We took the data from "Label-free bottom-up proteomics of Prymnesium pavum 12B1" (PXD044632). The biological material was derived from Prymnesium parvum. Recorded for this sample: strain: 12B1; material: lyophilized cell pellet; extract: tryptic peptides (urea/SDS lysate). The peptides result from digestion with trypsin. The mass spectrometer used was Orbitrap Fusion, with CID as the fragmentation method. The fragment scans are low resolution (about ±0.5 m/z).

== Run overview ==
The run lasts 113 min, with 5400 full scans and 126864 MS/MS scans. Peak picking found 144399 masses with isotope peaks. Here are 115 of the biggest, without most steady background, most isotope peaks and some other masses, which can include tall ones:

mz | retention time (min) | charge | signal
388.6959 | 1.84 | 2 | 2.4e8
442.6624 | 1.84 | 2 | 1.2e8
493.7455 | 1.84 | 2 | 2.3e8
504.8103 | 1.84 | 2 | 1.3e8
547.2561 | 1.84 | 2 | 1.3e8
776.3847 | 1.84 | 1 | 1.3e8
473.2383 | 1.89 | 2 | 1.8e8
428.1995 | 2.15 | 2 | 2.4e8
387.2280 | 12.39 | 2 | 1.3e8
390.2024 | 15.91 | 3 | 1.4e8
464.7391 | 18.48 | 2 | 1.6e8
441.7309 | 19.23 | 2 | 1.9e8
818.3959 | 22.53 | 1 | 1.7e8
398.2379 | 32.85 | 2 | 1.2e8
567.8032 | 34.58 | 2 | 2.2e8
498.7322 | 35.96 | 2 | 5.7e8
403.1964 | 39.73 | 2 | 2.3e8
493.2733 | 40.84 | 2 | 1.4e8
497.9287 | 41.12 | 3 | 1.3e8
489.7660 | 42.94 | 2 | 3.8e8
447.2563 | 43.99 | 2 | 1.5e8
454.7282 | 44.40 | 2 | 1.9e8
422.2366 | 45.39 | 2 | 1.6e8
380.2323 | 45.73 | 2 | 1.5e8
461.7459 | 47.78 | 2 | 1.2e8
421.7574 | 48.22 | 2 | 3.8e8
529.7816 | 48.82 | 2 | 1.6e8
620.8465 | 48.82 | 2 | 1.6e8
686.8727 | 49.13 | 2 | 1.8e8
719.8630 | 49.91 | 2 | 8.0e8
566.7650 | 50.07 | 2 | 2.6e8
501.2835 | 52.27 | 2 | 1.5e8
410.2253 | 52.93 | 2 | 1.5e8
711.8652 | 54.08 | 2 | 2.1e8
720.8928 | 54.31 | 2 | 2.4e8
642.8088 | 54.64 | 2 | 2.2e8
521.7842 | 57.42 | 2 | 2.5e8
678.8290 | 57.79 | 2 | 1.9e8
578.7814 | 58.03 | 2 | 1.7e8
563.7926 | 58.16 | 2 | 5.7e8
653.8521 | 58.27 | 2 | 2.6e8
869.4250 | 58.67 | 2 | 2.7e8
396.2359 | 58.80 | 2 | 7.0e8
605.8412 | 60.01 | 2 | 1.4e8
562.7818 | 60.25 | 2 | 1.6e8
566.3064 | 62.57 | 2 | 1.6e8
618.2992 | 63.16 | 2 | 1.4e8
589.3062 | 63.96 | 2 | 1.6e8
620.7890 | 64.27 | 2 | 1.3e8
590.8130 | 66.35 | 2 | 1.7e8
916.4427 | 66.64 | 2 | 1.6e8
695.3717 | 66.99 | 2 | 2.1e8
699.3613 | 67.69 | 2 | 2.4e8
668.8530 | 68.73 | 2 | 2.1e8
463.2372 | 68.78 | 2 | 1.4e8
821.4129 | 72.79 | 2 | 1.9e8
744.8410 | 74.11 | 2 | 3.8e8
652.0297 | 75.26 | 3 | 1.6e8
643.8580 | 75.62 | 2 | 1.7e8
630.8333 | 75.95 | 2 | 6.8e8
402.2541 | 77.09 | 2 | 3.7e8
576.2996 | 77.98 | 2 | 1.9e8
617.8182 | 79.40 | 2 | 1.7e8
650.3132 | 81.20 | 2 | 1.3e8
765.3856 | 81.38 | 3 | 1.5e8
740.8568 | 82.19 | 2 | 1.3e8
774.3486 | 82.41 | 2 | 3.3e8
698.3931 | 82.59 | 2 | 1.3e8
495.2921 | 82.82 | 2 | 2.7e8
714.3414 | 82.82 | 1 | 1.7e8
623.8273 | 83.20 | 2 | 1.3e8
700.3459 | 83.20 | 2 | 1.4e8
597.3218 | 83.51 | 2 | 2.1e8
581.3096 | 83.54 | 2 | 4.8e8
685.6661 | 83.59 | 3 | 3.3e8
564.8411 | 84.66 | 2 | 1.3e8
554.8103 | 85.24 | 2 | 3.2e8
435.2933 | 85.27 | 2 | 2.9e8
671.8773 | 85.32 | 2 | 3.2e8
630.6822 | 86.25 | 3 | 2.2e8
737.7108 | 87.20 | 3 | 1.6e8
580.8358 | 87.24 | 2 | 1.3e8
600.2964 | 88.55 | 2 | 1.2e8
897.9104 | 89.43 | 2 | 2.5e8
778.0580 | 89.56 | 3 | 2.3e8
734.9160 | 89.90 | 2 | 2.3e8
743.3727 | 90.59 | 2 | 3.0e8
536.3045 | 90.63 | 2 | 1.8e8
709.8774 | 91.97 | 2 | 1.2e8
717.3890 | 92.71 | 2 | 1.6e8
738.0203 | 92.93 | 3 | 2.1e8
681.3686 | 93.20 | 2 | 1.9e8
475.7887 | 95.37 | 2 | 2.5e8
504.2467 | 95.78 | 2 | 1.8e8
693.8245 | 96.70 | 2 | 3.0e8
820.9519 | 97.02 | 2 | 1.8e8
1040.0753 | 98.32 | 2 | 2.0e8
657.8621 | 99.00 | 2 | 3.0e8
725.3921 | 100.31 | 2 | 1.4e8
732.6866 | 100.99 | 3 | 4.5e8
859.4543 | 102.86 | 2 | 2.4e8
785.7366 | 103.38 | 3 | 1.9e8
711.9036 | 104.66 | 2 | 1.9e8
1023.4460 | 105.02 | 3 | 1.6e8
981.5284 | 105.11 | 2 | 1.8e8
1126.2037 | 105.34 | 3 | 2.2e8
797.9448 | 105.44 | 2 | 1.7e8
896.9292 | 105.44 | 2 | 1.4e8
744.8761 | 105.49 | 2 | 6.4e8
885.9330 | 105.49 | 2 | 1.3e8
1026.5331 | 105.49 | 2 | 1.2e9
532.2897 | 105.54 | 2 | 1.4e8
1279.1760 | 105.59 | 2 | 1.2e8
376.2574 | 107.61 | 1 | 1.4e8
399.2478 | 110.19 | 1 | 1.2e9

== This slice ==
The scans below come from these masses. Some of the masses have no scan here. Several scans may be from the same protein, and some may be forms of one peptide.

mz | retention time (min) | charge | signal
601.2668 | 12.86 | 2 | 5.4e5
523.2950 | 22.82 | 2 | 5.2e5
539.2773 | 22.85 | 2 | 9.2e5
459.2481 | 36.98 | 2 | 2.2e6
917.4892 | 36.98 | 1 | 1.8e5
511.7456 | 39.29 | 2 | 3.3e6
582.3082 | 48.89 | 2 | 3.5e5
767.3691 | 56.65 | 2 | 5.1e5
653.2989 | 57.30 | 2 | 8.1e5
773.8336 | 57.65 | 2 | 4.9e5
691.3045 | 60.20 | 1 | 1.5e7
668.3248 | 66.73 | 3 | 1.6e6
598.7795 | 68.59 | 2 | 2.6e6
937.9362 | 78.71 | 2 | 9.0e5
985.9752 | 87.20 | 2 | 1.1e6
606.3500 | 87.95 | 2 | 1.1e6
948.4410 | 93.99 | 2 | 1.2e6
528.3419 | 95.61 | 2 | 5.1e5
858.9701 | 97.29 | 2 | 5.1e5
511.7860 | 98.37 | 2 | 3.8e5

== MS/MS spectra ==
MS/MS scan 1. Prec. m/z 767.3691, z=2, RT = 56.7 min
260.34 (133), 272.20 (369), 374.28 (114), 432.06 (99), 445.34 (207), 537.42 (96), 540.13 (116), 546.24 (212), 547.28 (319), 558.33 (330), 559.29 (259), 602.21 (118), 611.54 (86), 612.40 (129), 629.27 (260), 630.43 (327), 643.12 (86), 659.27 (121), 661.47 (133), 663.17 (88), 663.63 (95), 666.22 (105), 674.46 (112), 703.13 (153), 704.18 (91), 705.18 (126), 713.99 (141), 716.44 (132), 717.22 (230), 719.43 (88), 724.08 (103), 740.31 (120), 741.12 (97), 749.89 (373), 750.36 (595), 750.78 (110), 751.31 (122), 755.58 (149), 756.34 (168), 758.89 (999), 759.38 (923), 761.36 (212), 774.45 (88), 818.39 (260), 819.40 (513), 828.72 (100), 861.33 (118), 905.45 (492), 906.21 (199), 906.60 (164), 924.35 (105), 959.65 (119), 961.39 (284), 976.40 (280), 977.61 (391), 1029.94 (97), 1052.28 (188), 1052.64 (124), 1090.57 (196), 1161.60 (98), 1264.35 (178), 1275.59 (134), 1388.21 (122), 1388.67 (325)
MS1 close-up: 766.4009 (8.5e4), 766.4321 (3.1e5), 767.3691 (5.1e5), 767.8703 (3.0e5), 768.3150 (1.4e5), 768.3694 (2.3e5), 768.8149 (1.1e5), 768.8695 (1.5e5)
Peaks accounted for:
* 374.28 = y3 +NIK
* 546.24 = y5 +DG
* 674.46 = y6 +Q
* 761.36 = y7 +S
* 818.39 = y8 +G
* 905.45 = y9 +S
* 976.40 = y10 +A
* 558.33 = b5
* 629.27 = b6 +A
* 716.44 = b7 +S
Peptide call: DSELLASGSQDGNIK - 99%

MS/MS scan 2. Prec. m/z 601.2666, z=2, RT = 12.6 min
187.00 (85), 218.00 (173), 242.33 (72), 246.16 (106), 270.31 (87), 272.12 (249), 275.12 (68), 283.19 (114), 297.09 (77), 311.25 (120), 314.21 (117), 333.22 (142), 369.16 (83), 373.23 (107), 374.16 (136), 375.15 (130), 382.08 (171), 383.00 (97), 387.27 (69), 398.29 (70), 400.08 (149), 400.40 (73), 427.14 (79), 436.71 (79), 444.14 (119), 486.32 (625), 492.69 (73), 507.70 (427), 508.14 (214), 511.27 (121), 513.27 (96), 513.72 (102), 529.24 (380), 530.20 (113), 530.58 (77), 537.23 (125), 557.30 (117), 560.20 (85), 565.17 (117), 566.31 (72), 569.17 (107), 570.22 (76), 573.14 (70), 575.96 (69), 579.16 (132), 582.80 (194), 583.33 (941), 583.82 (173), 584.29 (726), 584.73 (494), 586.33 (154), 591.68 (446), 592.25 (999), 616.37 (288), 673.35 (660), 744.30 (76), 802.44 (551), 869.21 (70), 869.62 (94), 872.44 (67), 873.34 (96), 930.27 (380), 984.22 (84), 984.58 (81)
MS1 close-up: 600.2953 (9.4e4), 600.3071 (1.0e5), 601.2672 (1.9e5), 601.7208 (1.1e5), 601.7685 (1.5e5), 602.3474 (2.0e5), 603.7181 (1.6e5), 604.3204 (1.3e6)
Peaks accounted for:
* 218.00 = y2 +AK
* 333.22 = y3 +D
* 616.37 = y6 +PGE
* 673.35 = y7 +G
* 802.44 = y8 +E
* 873.34 = y9 +A
* 930.27 = y10 +G
* 530.58 = y11 2+ +E
* 272.12 = b3 +AAE
* 400.08 = b5 +GA
* 529.24 = b6 +E
* 586.33 = b7 +G
* 869.21 = b10 +PGE
* 984.22 = b11 +D
* 444.14 = y4-H2O
* 311.25 = b4-H2O
* 382.08 = b5-H2O
* 511.27 = b6-H2O
* 592.25 = p-H2O 2+
* 530.20 = b6 isotope
Peptide call: AAEGAEGPGEDAK - 99%

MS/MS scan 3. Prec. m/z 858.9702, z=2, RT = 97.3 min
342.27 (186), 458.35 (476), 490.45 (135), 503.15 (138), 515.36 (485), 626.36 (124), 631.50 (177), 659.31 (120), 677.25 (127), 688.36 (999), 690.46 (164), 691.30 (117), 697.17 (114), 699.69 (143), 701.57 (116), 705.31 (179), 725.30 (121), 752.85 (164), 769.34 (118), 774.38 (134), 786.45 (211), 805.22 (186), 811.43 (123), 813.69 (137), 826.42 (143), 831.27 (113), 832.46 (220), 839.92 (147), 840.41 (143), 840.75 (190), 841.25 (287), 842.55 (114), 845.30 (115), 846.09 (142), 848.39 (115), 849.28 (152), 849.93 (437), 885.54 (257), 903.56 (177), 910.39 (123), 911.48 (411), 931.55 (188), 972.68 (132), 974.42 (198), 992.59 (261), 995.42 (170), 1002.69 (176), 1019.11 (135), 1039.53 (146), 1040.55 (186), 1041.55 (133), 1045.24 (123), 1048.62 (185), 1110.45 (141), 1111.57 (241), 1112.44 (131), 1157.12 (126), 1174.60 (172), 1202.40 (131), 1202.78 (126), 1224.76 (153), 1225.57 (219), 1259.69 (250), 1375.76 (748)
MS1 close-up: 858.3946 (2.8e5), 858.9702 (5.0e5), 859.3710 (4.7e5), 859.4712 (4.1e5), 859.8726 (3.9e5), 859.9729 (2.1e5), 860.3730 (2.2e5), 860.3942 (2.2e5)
Peaks accounted for:
* 458.35 = y4
* 515.36 = y5 +G
* 786.45 = y8 +SAL
* 885.54 = y9 +V
* 1048.62 = y10 +Y
* 1375.76 = y13 +PET
* 688.36 = y13 2+
* 342.27 = b3 +VLE
* 832.46 = b7
* 931.55 = b8 +V
* 1202.78 = b11 +SAL
* 1259.69 = b12 +G
* 903.56 = a8
* 849.93 = p-H2O 2+
Peptide call: VLEPETYVSALGPTIK - 99%

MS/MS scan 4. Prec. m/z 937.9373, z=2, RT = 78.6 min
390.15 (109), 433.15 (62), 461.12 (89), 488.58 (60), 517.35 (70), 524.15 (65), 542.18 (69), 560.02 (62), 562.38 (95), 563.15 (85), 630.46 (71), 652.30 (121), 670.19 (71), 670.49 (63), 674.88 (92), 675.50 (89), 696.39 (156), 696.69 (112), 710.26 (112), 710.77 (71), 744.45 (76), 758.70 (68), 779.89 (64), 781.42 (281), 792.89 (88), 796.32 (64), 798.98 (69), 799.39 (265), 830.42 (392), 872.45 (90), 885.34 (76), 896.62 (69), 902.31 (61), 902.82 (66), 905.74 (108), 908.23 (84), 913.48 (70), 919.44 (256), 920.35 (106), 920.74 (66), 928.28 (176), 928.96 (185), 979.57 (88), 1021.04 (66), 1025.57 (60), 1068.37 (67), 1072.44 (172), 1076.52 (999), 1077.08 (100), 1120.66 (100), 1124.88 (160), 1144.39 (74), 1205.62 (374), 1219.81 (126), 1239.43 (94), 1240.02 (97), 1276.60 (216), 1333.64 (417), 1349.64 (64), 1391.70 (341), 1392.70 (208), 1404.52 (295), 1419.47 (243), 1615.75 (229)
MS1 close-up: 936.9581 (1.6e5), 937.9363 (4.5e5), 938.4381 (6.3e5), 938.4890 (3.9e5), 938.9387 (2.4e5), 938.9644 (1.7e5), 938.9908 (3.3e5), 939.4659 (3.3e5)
Peaks accounted for:
* 517.35 = y5
* 979.57 = y9
* 1076.52 = y10 +P
* 1205.62 = y11 +E
* 1276.60 = y12 +A
* 1333.64 = y13 +G
* 830.42 = y17 2+
* 542.18 = b7
* 670.19 = b9 +GA
* 799.39 = b10 +E
* 896.62 = b11 +P
* 1615.75 = b18
* 744.45 = y7-NH3
* 524.15 = b7-H2O
* 652.30 = b9-H2O
* 781.42 = b10-H2O
* 928.96 = p-H2O 2+
Peptide call: GSAPSAAGAEPAFDEAADLK - 99%

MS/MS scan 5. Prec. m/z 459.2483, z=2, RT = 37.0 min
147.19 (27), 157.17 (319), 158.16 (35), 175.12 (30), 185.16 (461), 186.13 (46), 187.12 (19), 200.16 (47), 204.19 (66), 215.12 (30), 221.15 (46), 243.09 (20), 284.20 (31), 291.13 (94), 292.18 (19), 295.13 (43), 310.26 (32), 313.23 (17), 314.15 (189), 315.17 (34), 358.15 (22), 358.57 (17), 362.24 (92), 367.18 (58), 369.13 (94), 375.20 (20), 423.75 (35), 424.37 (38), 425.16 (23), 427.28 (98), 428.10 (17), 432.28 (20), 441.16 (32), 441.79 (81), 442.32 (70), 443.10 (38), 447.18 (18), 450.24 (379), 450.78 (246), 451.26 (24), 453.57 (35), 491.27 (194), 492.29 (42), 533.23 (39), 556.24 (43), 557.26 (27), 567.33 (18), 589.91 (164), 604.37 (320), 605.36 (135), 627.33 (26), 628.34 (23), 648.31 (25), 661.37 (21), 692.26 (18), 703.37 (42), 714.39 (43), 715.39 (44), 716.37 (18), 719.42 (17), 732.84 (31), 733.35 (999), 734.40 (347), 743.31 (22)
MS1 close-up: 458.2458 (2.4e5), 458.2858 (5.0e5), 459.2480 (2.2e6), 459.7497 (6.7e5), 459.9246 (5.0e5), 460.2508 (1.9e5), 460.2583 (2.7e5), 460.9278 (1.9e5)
Peaks accounted for:
* 147.19 = y1 +K
* 204.19 = y2 +G
* 291.13 = y3 +S
* 362.24 = y4 +A
* 491.27 = y5 +E
* 604.37 = y6 +L
* 733.35 = y7 +E
* 367.18 = y7 2+
* 423.75 = y8 2+ +L
* 185.16 = b2 +AL
* 314.15 = b3 +E
* 427.28 = b4 +L
* 556.24 = b5 +E
* 627.33 = b6 +A
* 714.39 = b7 +S
* 715.39 = y7-H2O
* 157.17 = a2
* 450.24 = p-H2O 2+
* 428.10 = b4 isotope
* 492.29 = y5 isotope
* 605.36 = y6 isotope
* 734.40 = y7 isotope
Peptide call: ALELEASGK - 99%

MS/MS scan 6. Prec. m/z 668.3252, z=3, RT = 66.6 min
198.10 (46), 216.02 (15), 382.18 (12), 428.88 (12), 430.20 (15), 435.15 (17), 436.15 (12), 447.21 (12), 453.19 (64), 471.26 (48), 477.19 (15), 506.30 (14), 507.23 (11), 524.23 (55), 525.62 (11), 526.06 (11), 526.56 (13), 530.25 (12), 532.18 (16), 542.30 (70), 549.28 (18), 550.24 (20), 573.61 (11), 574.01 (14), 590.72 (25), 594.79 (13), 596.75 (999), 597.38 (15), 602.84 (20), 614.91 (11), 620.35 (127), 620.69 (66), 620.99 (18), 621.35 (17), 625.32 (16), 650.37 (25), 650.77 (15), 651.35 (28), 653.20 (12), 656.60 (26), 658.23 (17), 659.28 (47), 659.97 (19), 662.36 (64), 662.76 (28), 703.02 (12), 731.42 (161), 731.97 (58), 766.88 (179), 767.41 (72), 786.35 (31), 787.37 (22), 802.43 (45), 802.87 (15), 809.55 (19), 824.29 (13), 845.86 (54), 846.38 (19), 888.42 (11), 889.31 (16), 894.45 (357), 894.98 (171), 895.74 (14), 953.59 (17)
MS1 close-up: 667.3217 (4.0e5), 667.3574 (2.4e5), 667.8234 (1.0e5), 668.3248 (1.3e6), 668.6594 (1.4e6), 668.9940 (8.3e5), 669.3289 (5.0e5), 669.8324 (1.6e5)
Peaks accounted for:
* 731.42 = y14 2+
* 766.88 = y15 2+ +A
* 802.43 = y16 2+ +A
* 845.86 = y17 2+ +S
* 894.45 = y18 2+ +P
* 596.75 = y18 3+
* 620.35 = y19 3+ +A
* 471.26 = b6
* 542.30 = b7 +A
* 198.10 = b3-H2O
* 453.19 = b6-H2O
* 524.23 = b7-H2O
* 662.36 = p-H2O 3+
Peptide call: GSAPSAAGAEPAFDEAADLKK - 90%

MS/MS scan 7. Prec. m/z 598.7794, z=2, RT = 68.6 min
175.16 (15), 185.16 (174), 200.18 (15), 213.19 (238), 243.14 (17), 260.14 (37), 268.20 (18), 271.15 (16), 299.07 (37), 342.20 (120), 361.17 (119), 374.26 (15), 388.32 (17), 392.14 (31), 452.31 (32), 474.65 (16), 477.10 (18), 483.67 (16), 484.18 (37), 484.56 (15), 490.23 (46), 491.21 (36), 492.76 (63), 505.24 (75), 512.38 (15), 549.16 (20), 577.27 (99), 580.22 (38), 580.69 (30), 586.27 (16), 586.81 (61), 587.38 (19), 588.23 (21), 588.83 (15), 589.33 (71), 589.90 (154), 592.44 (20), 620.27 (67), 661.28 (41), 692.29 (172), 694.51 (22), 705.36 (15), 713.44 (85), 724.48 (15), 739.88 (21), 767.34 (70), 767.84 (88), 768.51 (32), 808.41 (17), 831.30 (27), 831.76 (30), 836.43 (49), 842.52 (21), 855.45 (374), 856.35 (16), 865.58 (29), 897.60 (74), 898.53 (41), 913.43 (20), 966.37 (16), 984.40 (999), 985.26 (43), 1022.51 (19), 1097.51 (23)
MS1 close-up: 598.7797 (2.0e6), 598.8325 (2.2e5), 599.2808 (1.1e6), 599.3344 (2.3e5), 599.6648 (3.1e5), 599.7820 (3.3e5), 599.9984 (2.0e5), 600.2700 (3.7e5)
Peaks accounted for:
* 175.16 = y1 +R
* 361.17 = y2 +W
* 490.23 = y3 +E
* 577.27 = y4 +S
* 692.29 = y5 +D
* 855.45 = y6 +Y
* 984.40 = y7 +E
* 492.76 = y7 2+
* 1097.51 = y8 +I
* 213.19 = b2 +VI
* 342.20 = b3 +E
* 505.24 = b4 +Y
* 620.27 = b5 +D
* 836.43 = b7 +SE
* 185.16 = a2
* 589.90 = p-H2O 2+
* 856.35 = y6 isotope
* 985.26 = y7 isotope
Peptide call: VIEYDSEWR - 99%

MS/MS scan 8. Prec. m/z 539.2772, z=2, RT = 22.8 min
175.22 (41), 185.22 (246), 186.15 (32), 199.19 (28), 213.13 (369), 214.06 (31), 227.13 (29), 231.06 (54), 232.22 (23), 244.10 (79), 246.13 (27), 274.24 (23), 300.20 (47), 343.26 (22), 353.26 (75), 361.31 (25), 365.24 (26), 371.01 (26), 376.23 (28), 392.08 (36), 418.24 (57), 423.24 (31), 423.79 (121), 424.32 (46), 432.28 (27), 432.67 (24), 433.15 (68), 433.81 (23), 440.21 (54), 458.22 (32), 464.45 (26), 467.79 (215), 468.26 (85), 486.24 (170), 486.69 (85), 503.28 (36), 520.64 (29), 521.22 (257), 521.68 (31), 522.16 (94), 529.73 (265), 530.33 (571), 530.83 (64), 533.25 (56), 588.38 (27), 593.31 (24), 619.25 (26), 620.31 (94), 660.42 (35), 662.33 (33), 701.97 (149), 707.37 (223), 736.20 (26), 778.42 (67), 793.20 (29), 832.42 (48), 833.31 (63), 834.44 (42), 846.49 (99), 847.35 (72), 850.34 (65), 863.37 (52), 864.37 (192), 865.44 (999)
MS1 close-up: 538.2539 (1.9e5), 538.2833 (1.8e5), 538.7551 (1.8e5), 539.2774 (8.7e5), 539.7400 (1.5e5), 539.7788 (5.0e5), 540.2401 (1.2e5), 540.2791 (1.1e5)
Peaks accounted for:
* 175.22 = y1 +R
* 274.24 = y2 +V
* 361.31 = y3 +S
* 418.24 = y4 +G
* 533.25 = y5 +D
* 620.31 = y6 +S
* 707.37 = y7 +S
* 778.42 = y8 +A
* 865.44 = y9 +S
* 213.13 = b2 +IV
* 300.20 = b3 +S
* 458.22 = b5 +AS
* 660.42 = b7 +SD
* 353.26 = b4-H2O
* 440.21 = b5-H2O
* 185.22 = a2
* 530.33 = p-H2O 2+
Peptide call: IVSASSDGSVR - 99%

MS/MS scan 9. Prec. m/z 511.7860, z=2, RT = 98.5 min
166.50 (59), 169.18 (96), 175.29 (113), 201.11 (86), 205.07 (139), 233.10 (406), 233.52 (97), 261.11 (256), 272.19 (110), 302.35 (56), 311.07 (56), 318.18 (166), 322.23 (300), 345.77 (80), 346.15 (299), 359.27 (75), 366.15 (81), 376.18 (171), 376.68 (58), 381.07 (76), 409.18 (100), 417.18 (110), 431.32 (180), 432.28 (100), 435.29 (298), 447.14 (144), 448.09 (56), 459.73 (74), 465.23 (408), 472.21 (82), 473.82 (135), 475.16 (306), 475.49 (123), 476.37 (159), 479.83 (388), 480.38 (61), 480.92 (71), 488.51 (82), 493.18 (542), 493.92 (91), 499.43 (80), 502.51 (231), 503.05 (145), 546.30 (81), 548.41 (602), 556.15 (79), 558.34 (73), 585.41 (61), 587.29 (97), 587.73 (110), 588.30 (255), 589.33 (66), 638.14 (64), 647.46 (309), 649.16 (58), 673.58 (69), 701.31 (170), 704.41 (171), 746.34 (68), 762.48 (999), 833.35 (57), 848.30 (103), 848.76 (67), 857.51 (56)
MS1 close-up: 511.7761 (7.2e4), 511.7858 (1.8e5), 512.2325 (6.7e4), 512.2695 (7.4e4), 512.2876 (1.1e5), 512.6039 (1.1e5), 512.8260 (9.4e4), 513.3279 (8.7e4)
Peaks accounted for:
* 175.29 = y1 +R
* 322.23 = y2 +F
* 435.29 = y3 +L
* 548.41 = y4 +L
* 647.46 = y5 +V
* 762.48 = y6 +D
* 261.11 = b2 +M[Oxidation]L
* 376.18 = b3 +D
* 475.16 = b4 +V
* 588.30 = b5 +L
* 701.31 = b6 +L
* 857.51 = y7-H2O
* 233.10 = a2
* 503.05 = p-H2O 2+
* 589.33 = b5 isotope
Peptide call: M[Oxidation]LDVLLFR - 99%

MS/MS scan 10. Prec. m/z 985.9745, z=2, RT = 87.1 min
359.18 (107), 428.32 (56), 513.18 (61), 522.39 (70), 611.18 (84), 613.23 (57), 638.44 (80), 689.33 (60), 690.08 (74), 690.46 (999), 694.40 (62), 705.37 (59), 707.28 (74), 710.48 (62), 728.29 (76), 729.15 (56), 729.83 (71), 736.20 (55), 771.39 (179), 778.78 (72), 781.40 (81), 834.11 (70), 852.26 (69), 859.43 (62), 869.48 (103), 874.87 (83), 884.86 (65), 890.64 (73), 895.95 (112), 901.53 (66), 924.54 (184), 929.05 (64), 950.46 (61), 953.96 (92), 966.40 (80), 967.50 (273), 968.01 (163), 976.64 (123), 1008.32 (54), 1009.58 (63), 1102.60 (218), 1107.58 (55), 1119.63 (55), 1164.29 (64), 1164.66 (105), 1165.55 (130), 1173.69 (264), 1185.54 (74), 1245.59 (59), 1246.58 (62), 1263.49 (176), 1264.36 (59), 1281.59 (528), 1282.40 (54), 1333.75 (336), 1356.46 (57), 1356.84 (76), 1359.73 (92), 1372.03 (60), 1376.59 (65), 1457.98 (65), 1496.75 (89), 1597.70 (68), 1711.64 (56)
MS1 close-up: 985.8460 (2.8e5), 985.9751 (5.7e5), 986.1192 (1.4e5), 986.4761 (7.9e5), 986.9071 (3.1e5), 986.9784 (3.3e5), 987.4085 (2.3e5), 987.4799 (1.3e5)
Peaks accounted for:
* 359.18 = y3 +VLK
* 522.39 = y4 +Y
* 690.46 = y6 +PA
* 890.64 = y8 +SI
* 1102.60 = y10 +DP
* 1173.69 = y11 +A
* 1333.75 = y12 +C[Carbamidomethyl]
* 1496.75 = y13 +Y
* 1597.70 = y14 +T
* 929.05 = y17 2+ +TGT
* 638.44 = b6
* 1281.59 = b12
* 781.40 = b7-NH3
* 852.26 = b8-NH3
* 966.40 = b9-H2O
* 967.50 = b9-NH3
* 1263.49 = b12-H2O
* 869.48 = b8 or y16-H2O 2+
* 1264.36 = b12-H2O isotope
* 1282.40 = b12 isotope
Peptide call: NTGTTYC[Carbamidomethyl]ADPSIPAYVLK - 99%

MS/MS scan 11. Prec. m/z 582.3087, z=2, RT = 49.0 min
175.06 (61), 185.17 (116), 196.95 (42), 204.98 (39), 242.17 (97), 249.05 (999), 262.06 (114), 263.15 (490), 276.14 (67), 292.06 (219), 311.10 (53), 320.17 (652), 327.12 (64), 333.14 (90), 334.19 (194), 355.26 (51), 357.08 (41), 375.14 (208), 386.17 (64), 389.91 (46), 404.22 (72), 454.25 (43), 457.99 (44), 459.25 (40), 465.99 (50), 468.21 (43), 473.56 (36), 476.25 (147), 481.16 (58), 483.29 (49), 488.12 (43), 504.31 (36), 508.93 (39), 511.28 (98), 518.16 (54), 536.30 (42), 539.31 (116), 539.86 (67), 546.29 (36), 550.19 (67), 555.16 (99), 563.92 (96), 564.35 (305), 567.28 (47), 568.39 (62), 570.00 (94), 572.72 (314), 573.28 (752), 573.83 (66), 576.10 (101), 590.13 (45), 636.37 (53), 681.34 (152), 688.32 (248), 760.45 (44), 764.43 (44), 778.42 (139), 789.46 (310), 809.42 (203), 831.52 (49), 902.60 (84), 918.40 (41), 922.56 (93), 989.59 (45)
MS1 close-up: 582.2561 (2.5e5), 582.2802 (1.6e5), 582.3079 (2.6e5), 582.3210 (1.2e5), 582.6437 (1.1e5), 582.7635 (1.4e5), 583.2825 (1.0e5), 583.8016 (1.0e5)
Peaks accounted for:
* 175.06 = y1 +R
* 333.14 = y3 +SA
* 404.22 = y4 +A
* 567.28 = y5 +Y
* 681.34 = y6 +N
* 809.42 = y7 +Q
* 922.56 = y8 +L
* 511.28 = y9 2+ +V
* 242.17 = b3 +AAV
* 355.26 = b4 +L
* 483.29 = b5 +Q
* 760.45 = b7 +NY
* 831.52 = b8 +A
* 918.40 = b9 +S
* 989.59 = b10 +A
* 386.17 = y4-H2O
* 550.19 = y5-NH3
* 327.12 = a4
* 573.28 = p-H2O 2+
Peptide call: AAVLQNYASAR - 99%

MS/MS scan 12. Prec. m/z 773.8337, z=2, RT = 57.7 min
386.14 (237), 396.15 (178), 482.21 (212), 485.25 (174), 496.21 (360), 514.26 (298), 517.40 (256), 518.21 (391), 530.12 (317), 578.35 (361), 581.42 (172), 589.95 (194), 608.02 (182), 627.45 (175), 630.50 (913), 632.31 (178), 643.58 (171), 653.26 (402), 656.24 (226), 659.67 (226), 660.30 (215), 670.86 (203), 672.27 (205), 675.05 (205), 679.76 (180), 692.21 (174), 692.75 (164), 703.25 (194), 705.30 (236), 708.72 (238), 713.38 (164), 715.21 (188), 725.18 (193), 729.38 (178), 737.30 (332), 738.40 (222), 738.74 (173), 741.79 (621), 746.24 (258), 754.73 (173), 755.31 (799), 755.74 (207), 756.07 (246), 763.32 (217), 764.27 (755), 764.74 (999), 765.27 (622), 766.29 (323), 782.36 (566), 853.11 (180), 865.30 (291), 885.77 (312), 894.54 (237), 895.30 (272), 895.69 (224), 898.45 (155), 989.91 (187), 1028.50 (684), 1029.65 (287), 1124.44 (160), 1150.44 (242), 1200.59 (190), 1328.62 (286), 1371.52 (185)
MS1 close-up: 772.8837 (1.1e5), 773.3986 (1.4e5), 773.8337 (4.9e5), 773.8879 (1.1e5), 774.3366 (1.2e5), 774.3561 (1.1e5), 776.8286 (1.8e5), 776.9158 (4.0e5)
Peaks accounted for:
* 653.26 = y5
* 782.36 = y6 +E
* 895.30 = y7 +I
* 1328.62 = y10 +C[Carbamidomethyl]C[Carbamidomethyl]L
* 764.74 = p-H2O 2+
Peptide call: AM[Oxidation]C[Carbamidomethyl]C[Carbamidomethyl]LIENYQTK - 90%

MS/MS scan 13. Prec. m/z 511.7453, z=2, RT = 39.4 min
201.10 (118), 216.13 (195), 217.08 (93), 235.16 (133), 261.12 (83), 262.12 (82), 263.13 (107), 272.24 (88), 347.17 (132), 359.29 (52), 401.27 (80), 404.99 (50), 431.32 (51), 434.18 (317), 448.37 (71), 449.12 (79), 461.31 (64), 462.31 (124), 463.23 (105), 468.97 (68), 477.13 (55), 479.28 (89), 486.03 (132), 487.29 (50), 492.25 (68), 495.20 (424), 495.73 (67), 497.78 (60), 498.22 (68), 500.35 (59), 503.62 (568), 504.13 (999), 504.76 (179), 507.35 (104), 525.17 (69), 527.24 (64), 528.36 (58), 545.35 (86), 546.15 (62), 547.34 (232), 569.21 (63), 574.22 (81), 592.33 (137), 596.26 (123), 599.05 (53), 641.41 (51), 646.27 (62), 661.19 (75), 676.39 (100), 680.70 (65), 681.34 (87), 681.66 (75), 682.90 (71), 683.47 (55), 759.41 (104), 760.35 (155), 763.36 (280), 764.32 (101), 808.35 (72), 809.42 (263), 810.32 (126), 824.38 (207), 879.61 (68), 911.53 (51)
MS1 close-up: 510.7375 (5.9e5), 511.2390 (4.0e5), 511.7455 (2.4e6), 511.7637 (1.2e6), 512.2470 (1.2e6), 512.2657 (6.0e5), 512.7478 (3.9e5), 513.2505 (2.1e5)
Peaks accounted for: none
Peptide call: no confident match

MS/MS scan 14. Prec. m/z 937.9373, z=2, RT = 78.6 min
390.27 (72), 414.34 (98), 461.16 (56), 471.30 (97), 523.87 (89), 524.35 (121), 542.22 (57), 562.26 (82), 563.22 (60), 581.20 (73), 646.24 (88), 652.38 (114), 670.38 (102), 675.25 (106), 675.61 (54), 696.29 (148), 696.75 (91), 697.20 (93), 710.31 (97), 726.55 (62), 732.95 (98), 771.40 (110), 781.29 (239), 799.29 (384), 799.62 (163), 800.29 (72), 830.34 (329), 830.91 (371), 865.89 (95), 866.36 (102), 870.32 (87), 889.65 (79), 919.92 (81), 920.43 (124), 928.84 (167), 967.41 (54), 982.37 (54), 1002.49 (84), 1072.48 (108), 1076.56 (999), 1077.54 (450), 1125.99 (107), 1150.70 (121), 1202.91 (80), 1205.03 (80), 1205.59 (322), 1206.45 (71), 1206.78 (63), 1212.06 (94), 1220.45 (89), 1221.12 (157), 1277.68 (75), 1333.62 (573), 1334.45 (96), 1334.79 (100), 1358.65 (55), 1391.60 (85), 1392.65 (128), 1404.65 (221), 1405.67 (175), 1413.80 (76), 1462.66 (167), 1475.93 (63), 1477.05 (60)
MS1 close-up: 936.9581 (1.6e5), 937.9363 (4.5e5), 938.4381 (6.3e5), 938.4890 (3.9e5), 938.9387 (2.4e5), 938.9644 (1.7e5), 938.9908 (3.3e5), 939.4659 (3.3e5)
Same precursor as scan 4 and at about the same time. Recurring here: that scan's b7, b9, b10, y10, y11, y13 and y17 2+.
Peaks accounted for:
* 646.24 = y6
* 1076.56 = y10
* 1205.59 = y11 +E
* 1333.62 = y13 +GA
* 1404.65 = y14 +A
* 830.34 = y17 2+ +PSA
* 865.89 = y18 2+ +A
* 471.30 = b6
* 542.22 = b7 +A
* 670.38 = b9 +GA
* 799.29 = b10 +E
* 967.41 = b12 +PA
* 1358.65 = b15 +FDE
* 524.35 = b7-H2O
* 581.20 = b8-H2O
* 652.38 = b9-H2O
* 781.29 = b10-H2O
* 771.40 = a10
* 928.84 = p-H2O 2+
* 1077.54 = y10 isotope
* 1206.45 = y11 isotope
* 1334.45 = y13 isotope
* 1405.67 = y14 isotope
Peptide call: GSAPSAAGAEPAFDEAADLK - 99%

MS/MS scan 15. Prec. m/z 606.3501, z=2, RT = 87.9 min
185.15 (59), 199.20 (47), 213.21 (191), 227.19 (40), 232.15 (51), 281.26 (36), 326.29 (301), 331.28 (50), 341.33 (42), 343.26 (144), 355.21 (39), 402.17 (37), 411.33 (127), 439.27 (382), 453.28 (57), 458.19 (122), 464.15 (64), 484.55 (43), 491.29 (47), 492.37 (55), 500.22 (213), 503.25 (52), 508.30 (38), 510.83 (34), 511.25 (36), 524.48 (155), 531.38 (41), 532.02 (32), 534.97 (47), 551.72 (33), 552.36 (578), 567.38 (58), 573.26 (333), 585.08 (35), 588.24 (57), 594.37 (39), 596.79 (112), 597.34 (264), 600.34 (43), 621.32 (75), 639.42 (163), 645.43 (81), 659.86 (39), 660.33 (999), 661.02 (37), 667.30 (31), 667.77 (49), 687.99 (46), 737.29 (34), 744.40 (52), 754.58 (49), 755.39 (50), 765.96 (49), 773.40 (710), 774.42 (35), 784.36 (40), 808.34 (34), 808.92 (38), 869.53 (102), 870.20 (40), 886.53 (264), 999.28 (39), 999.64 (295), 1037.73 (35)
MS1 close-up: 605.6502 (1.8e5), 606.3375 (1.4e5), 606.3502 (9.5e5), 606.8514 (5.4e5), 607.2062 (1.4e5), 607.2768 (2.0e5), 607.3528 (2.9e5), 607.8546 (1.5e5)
Peaks accounted for:
* 343.26 = y3 +PAR
* 458.19 = y4 +D
* 573.26 = y5 +D
* 660.33 = y6 +S
* 773.40 = y7 +L
* 886.53 = y8 +L
* 999.64 = y9 +L
* 500.22 = y9 2+
* 213.21 = b2 +LV
* 326.29 = b3 +L
* 439.27 = b4 +L
* 552.36 = b5 +L
* 639.42 = b6 +S
* 754.58 = b7 +D
* 869.53 = b8 +D
* 1037.73 = b10 +PA
* 755.39 = y7-H2O
* 185.15 = a2
* 411.33 = a4
* 524.48 = a5
* 597.34 = p-H2O 2+
* 774.42 = y7 isotope
Peptide call: LVLLLSDDPAR - 99%

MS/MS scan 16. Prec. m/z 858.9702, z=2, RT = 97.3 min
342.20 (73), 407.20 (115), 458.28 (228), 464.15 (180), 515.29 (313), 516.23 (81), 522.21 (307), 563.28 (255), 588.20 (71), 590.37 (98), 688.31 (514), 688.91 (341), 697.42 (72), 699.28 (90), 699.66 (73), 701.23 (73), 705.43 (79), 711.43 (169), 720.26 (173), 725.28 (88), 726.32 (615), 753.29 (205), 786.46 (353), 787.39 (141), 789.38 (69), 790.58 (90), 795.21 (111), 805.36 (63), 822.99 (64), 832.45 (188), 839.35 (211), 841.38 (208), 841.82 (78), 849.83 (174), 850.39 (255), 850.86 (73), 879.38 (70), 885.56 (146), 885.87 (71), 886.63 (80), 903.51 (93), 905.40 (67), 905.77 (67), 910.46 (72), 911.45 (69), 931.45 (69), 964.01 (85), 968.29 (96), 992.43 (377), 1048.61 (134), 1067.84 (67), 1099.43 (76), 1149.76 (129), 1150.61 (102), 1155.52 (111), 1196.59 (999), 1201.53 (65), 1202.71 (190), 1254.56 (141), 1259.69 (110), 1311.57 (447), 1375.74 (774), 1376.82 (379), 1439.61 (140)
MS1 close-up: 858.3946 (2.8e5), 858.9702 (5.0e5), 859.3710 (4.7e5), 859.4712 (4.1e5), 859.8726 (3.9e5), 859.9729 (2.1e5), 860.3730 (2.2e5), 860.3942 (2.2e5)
The same precursor as scan 3 and at about the same time. The peaks in common include scan 3's b12, y4, y5, y8, y9, y10, y13 and y13 2+.
Peaks accounted for:
* 458.28 = y4
* 515.29 = y5 +G
* 786.46 = y8 +SAL
* 885.56 = y9 +V
* 1048.61 = y10 +Y
* 1149.76 = y11 +T
* 1375.74 = y13 +PE
* 688.31 = y13 2+
* 342.20 = b3 +VLE
* 832.45 = b7
* 931.45 = b8 +V
* 1202.71 = b11 +SAL
* 1259.69 = b12 +G
* 903.51 = a8
* 849.83 = p-H2O 2+
* 516.23 = y5 isotope
* 787.39 = y8 isotope
* 1150.61 = y11 isotope
* 1376.82 = y13 isotope
Peptide call: VLEPETYVSALGPTIK - 99%

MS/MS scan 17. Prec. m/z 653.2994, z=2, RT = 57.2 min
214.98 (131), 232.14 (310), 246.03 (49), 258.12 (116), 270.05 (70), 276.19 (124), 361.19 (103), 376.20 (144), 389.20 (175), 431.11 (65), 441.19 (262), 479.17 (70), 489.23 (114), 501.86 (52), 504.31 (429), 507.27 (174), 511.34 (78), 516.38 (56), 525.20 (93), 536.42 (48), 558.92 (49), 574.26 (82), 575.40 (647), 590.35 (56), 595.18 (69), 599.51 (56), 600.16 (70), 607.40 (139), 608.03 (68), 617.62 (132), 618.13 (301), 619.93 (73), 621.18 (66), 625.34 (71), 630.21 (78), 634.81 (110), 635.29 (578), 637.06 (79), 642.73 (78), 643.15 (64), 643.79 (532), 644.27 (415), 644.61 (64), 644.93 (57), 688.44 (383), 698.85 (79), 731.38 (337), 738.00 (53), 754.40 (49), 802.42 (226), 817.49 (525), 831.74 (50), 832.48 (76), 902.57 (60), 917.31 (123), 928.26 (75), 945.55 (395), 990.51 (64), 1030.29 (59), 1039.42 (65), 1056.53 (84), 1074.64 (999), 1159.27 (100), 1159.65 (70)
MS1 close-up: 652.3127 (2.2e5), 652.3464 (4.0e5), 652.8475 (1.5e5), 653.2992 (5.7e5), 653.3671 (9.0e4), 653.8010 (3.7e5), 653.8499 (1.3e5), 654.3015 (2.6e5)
Peaks accounted for:
* 276.19 = y2 +EK
* 389.20 = y3 +L
* 504.31 = y4 +D
* 575.40 = y5 +A
* 688.44 = y6 +I
* 817.49 = y7 +E
* 945.55 = y8 +Q
* 1074.64 = y9 +E
* 232.14 = b2 +AC[Carbamidomethyl]
* 361.19 = b3 +E
* 489.23 = b4 +Q
* 731.38 = b6 +EI
* 802.42 = b7 +A
* 917.31 = b8 +D
* 1159.65 = b10 +LE
* 258.12 = y2-H2O
* 1056.53 = y9-H2O
* 590.35 = a5
* 618.13 = y10 2+ or b5
* 644.27 = p-H2O 2+
Peptide call: AC[Carbamidomethyl]EQEIADLEK - 99%

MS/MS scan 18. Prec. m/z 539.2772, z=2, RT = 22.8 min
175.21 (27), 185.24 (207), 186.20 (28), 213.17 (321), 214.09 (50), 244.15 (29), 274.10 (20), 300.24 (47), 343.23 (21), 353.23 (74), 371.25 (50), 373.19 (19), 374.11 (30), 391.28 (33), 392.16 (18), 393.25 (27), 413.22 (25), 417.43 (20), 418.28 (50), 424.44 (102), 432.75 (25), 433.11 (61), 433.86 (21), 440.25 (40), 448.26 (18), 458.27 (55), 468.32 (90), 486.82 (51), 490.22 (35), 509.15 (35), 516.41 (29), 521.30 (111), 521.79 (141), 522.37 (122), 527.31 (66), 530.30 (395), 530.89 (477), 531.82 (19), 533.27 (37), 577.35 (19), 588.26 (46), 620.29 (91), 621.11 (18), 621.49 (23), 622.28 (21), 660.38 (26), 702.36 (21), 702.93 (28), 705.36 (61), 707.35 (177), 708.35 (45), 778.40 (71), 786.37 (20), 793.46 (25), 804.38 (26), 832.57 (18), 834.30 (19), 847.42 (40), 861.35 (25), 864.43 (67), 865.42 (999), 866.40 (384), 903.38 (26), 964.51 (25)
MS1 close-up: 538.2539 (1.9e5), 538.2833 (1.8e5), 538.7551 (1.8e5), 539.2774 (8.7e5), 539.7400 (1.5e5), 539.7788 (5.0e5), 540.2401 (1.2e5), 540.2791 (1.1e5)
The same precursor as scan 8 and at about the same time. Recurring here: that scan's y1, y2, y4, y5, y6, y7, y8 and y9.
Peaks accounted for:
* 175.21 = y1 +R
* 274.10 = y2 +V
* 418.28 = y4 +GS
* 533.27 = y5 +D
* 620.29 = y6 +S
* 707.35 = y7 +S
* 778.40 = y8 +A
* 865.42 = y9 +S
* 964.51 = y10 +V
* 213.17 = b2 +IV
* 300.24 = b3 +S
* 371.25 = b4 +A
* 458.27 = b5 +S
* 660.38 = b7 +SD
* 804.38 = b9 +GS
* 903.38 = b10 +V
* 847.42 = y9-H2O
* 424.44 = y9-H2O 2+
* 353.23 = b4-H2O
* 440.25 = b5-H2O
* 527.31 = b6-H2O
* 786.37 = b9-H2O
* 185.24 = a2
* 530.30 = p-H2O 2+
* 621.11 = y6 isotope
* 708.35 = y7 isotope
* 866.40 = y9 isotope
Peptide call: IVSASSDGSVR - 99%

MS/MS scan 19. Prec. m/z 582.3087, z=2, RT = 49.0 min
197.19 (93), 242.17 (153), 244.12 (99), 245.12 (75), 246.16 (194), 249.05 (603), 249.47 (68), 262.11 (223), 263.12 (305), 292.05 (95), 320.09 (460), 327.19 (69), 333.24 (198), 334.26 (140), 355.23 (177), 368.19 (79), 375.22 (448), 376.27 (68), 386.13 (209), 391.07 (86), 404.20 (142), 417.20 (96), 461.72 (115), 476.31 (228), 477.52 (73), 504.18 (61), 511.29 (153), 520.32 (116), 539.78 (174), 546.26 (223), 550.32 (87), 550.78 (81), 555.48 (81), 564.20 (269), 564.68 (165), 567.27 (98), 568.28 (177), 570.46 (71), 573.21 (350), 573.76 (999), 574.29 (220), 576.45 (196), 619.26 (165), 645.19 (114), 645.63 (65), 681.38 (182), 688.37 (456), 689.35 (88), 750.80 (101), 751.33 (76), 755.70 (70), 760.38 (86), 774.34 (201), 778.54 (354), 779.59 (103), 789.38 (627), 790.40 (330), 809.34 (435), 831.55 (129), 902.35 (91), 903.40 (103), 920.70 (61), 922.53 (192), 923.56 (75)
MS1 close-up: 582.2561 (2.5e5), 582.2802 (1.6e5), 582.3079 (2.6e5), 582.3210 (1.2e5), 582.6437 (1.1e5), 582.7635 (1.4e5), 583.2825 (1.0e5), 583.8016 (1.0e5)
Same precursor as scan 11 and at about the same time. Shared peaks include scan 11's b8, y3, y4, y5, y6, y7, y8 and y9 2+.
Peaks accounted for:
* 246.16 = y2 +AR
* 333.24 = y3 +S
* 404.20 = y4 +A
* 567.27 = y5 +Y
* 681.38 = y6 +N
* 809.34 = y7 +Q
* 922.53 = y8 +L
* 461.72 = y8 2+
* 511.29 = y9 2+ +V
* 242.17 = b3 +AAV
* 355.23 = b4 +L
* 760.38 = b7 +QNY
* 831.55 = b8 +A
* 550.32 = y5-NH3
* 327.19 = a4
* 573.76 = p-H2O 2+
* 923.56 = y8 isotope
Peptide call: AAVLQNYASAR - 99%

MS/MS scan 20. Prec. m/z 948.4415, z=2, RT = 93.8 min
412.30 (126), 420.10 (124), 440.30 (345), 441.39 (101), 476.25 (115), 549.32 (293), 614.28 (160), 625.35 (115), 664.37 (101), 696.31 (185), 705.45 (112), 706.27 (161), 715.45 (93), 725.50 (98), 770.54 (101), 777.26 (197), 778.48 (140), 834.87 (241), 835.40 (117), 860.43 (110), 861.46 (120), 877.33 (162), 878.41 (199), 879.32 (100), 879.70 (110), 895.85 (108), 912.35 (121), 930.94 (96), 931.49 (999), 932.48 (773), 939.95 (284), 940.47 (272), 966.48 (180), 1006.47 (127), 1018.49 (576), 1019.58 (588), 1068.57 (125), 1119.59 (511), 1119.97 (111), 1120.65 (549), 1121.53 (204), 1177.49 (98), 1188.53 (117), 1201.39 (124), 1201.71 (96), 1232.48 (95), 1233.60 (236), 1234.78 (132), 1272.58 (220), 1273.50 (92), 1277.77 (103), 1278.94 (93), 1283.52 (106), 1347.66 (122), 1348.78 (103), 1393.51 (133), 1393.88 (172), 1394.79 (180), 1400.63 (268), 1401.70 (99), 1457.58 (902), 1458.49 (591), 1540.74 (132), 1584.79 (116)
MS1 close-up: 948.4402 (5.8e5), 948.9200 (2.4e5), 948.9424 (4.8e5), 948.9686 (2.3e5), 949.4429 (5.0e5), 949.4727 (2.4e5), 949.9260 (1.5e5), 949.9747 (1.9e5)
Peaks accounted for:
* 549.32 = y4
* 705.45 = y6 +GV
* 931.49 = y8 +PE
* 1018.49 = y9 +S
* 1119.59 = y10 +T
* 770.54 = y13 2+ +FC[Carbamidomethyl]I
* 664.37 = b5
* 777.26 = b6 +I
* 878.41 = b7 +T
* 1347.66 = b12
* 860.43 = b7-H2O
* 861.46 = b7-NH3
* 476.25 = a4
* 879.32 = b7 isotope
* 1348.78 = b12 isotope
Peptide call: VEQFC[Carbamidomethyl]ITSPEGVESWK - 99%

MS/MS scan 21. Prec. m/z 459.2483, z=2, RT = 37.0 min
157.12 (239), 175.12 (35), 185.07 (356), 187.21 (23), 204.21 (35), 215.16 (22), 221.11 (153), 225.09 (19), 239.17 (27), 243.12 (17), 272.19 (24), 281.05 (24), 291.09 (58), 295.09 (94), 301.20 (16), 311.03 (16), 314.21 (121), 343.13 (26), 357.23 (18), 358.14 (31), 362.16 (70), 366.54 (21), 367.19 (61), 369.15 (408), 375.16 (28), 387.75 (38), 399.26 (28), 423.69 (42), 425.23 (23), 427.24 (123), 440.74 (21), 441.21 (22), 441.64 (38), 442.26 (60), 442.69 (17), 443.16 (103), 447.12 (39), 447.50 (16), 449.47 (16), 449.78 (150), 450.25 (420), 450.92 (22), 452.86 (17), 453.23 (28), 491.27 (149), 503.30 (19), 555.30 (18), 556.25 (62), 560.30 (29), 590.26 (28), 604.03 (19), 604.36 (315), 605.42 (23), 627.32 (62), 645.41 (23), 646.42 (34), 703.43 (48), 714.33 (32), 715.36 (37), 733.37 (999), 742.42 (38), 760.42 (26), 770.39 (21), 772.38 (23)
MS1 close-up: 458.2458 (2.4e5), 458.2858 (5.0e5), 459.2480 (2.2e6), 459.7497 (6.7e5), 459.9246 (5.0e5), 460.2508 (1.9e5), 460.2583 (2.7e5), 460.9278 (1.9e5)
The same precursor as scan 5 and at about the same time. The peaks in common include that scan's b7, y2, y3, y4, y5, y6, y7 and y7 2+.
Peaks accounted for:
* 204.21 = y2 +GK
* 291.09 = y3 +S
* 362.16 = y4 +A
* 491.27 = y5 +E
* 604.36 = y6 +L
* 733.37 = y7 +E
* 367.19 = y7 2+
* 185.07 = b2 +AL
* 314.21 = b3 +E
* 427.24 = b4 +L
* 556.25 = b5 +E
* 627.32 = b6 +A
* 714.33 = b7 +S
* 715.36 = y7-H2O
* 157.12 = a2
* 399.26 = a4
* 450.25 = p-H2O 2+
* 605.42 = y6 isotope
Peptide call: ALELEASGK - 99%

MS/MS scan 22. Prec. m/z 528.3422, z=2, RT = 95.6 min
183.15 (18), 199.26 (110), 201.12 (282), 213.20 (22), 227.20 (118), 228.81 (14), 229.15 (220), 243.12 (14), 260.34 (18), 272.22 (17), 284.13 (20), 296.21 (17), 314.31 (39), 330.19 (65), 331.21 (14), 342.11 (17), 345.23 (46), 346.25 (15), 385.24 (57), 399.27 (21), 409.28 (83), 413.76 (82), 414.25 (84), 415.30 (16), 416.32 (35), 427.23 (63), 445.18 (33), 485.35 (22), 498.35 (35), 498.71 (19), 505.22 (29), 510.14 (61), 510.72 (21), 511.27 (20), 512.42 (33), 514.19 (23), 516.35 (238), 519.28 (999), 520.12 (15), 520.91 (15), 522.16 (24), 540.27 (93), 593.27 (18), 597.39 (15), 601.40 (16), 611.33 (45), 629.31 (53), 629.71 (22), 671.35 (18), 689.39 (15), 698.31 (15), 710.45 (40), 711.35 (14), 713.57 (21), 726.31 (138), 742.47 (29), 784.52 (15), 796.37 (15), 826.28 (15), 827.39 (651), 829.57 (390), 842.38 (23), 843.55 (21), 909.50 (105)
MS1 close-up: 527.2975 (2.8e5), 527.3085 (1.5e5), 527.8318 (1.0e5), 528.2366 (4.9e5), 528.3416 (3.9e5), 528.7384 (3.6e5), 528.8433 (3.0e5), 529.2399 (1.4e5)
Peaks accounted for:
* 516.35 = y5
* 629.31 = y6 +L
* 742.47 = y7 +L
* 829.57 = y8 +S
* 227.20 = b2 +LL
* 427.23 = b4 +SL
* 540.27 = b5 +L
* 909.50 = b9
* 498.35 = y5-H2O
* 611.33 = y6-H2O
* 409.28 = b4-H2O
* 199.26 = a2
* 399.27 = a4
* 512.42 = a5
* 519.28 = p-H2O 2+
Peptide call: LLSLLGQALK - 99%

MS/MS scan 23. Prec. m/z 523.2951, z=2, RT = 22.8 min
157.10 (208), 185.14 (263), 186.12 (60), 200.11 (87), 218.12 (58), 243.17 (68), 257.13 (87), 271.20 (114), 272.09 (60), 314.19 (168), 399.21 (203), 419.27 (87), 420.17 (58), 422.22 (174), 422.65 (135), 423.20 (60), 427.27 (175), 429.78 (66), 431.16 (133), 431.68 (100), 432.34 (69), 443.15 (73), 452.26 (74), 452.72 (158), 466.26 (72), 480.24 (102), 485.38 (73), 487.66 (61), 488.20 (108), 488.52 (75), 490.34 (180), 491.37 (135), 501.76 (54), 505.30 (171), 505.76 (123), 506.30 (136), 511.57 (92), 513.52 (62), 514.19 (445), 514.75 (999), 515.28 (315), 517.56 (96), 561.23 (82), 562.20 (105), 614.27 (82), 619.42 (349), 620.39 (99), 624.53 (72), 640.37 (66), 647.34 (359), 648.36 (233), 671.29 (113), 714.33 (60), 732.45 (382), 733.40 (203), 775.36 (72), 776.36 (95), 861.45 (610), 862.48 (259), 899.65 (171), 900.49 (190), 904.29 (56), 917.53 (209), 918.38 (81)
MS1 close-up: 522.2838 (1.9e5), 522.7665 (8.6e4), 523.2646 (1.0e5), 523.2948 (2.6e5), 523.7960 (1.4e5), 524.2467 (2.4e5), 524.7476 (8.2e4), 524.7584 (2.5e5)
Relative to scan 5, this peptide measures about 128.09 Da heavier. Shared peaks include scan 5's b2, b3, b4 and b7. Moved by the same mass: that scan's y3 to 419.27 (y4 here), y4 to 490.34 (y5 here), y5 to 619.42 (y6 here), y6 to 732.45 (y7 here), y7 to 861.45 (y8 here).
Peaks accounted for:
* 419.27 = y4
* 490.34 = y5 +A
* 619.42 = y6 +E
* 732.45 = y7 +L
* 861.45 = y8 +E
* 185.14 = b2 +AL
* 314.19 = b3 +E
* 427.27 = b4 +L
* 714.33 = b7 +EAS
* 899.65 = b9 +GK
* 257.13 = y2-H2O
* 157.10 = a2
* 399.21 = a4
* 514.75 = p-H2O 2+
* 620.39 = y6 isotope
* 733.40 = y7 isotope
* 862.48 = y8 isotope
Peptide call: ALELEASGKK - 99%

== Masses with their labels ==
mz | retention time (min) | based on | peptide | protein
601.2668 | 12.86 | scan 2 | AAEGAEGPGEDAK | ferredoxin:thioredoxin reductase (A0AB34K5D8)
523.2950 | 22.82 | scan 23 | ALELEASGKK | serine--tRNA ligase (A0AB34J7L4)
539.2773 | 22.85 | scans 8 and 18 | IVSASSDGSVR | WD40 repeat-containing protein SMU1 (A0AB34IC34)
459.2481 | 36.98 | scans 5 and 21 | ALELEASGK | serine--tRNA ligase (A0AB34J7L4)
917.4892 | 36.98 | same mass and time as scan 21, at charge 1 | ALELEASGK | serine--tRNA ligase (A0AB34J7L4)
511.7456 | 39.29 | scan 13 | no label | -
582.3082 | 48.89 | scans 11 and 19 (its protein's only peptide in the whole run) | AAVLQNYASAR | Ribosome biogenesis protein NOP53 (A0AB34JYD3) (rests on one peptide)
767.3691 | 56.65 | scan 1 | DSELLASGSQDGNIK | WD40 repeat-containing protein SMU1 (A0AB34IC34)
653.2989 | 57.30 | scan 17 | AC[Carbamidomethyl]EQEIADLEK | serine--tRNA ligase (A0AB34J7L4)
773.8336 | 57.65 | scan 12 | AM[Oxidation]C[Carbamidomethyl]C[Carbamidomethyl]LIENYQTK | serine--tRNA ligase (A0AB34J7L4)
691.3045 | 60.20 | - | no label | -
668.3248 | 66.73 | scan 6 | GSAPSAAGAEPAFDEAADLKK | serine--tRNA ligase (A0AB34J7L4)
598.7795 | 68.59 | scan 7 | VIEYDSEWR | serine--tRNA ligase (A0AB34J7L4)
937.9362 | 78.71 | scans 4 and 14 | GSAPSAAGAEPAFDEAADLK | serine--tRNA ligase (A0AB34J7L4)
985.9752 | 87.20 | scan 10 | NTGTTYC[Carbamidomethyl]ADPSIPAYVLK | ferredoxin:thioredoxin reductase (A0AB34K5D8)
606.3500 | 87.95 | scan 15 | LVLLLSDDPAR | Transmembrane protein (A0AB34ICJ6)
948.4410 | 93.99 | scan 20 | VEQFC[Carbamidomethyl]ITSPEGVESWK | serine--tRNA ligase (A0AB34J7L4)
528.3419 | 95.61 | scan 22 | LLSLLGQALK | WD40 repeat-containing protein SMU1 (A0AB34IC34)
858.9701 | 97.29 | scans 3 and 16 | VLEPETYVSALGPTIK | WD40 repeat-containing protein SMU1 (A0AB34IC34)
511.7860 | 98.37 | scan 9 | M[Oxidation]LDVLLFR | serine--tRNA ligase (A0AB34J7L4)

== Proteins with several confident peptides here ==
- Scans 1, 3, 8, 16, 18 and 22: 4 peptides of WD40 repeat-containing protein SMU1 (AB1Y20_014660, A0AB34IC34). These scans cover residues 164-173, 198-213, 278-292 and 367-377 of its 518 residues.
- Scans 2 and 10: 2 peptides of ferredoxin:thioredoxin reductase (AB1Y20_000264, A0AB34K5D8). These scans cover residues 42-54 and 72-89 of its 168 residues.
- Scans 4, 5, 6, 7, 9, 12, 14, 17, 20, 21 and 23: 9 peptides of serine--tRNA ligase (AB1Y20_003717, A0AB34J7L4). These scans cover residues 1-8, 35-43, 83-93, 289-304, 401-412, 510-530 and 553-562 of its 593 residues.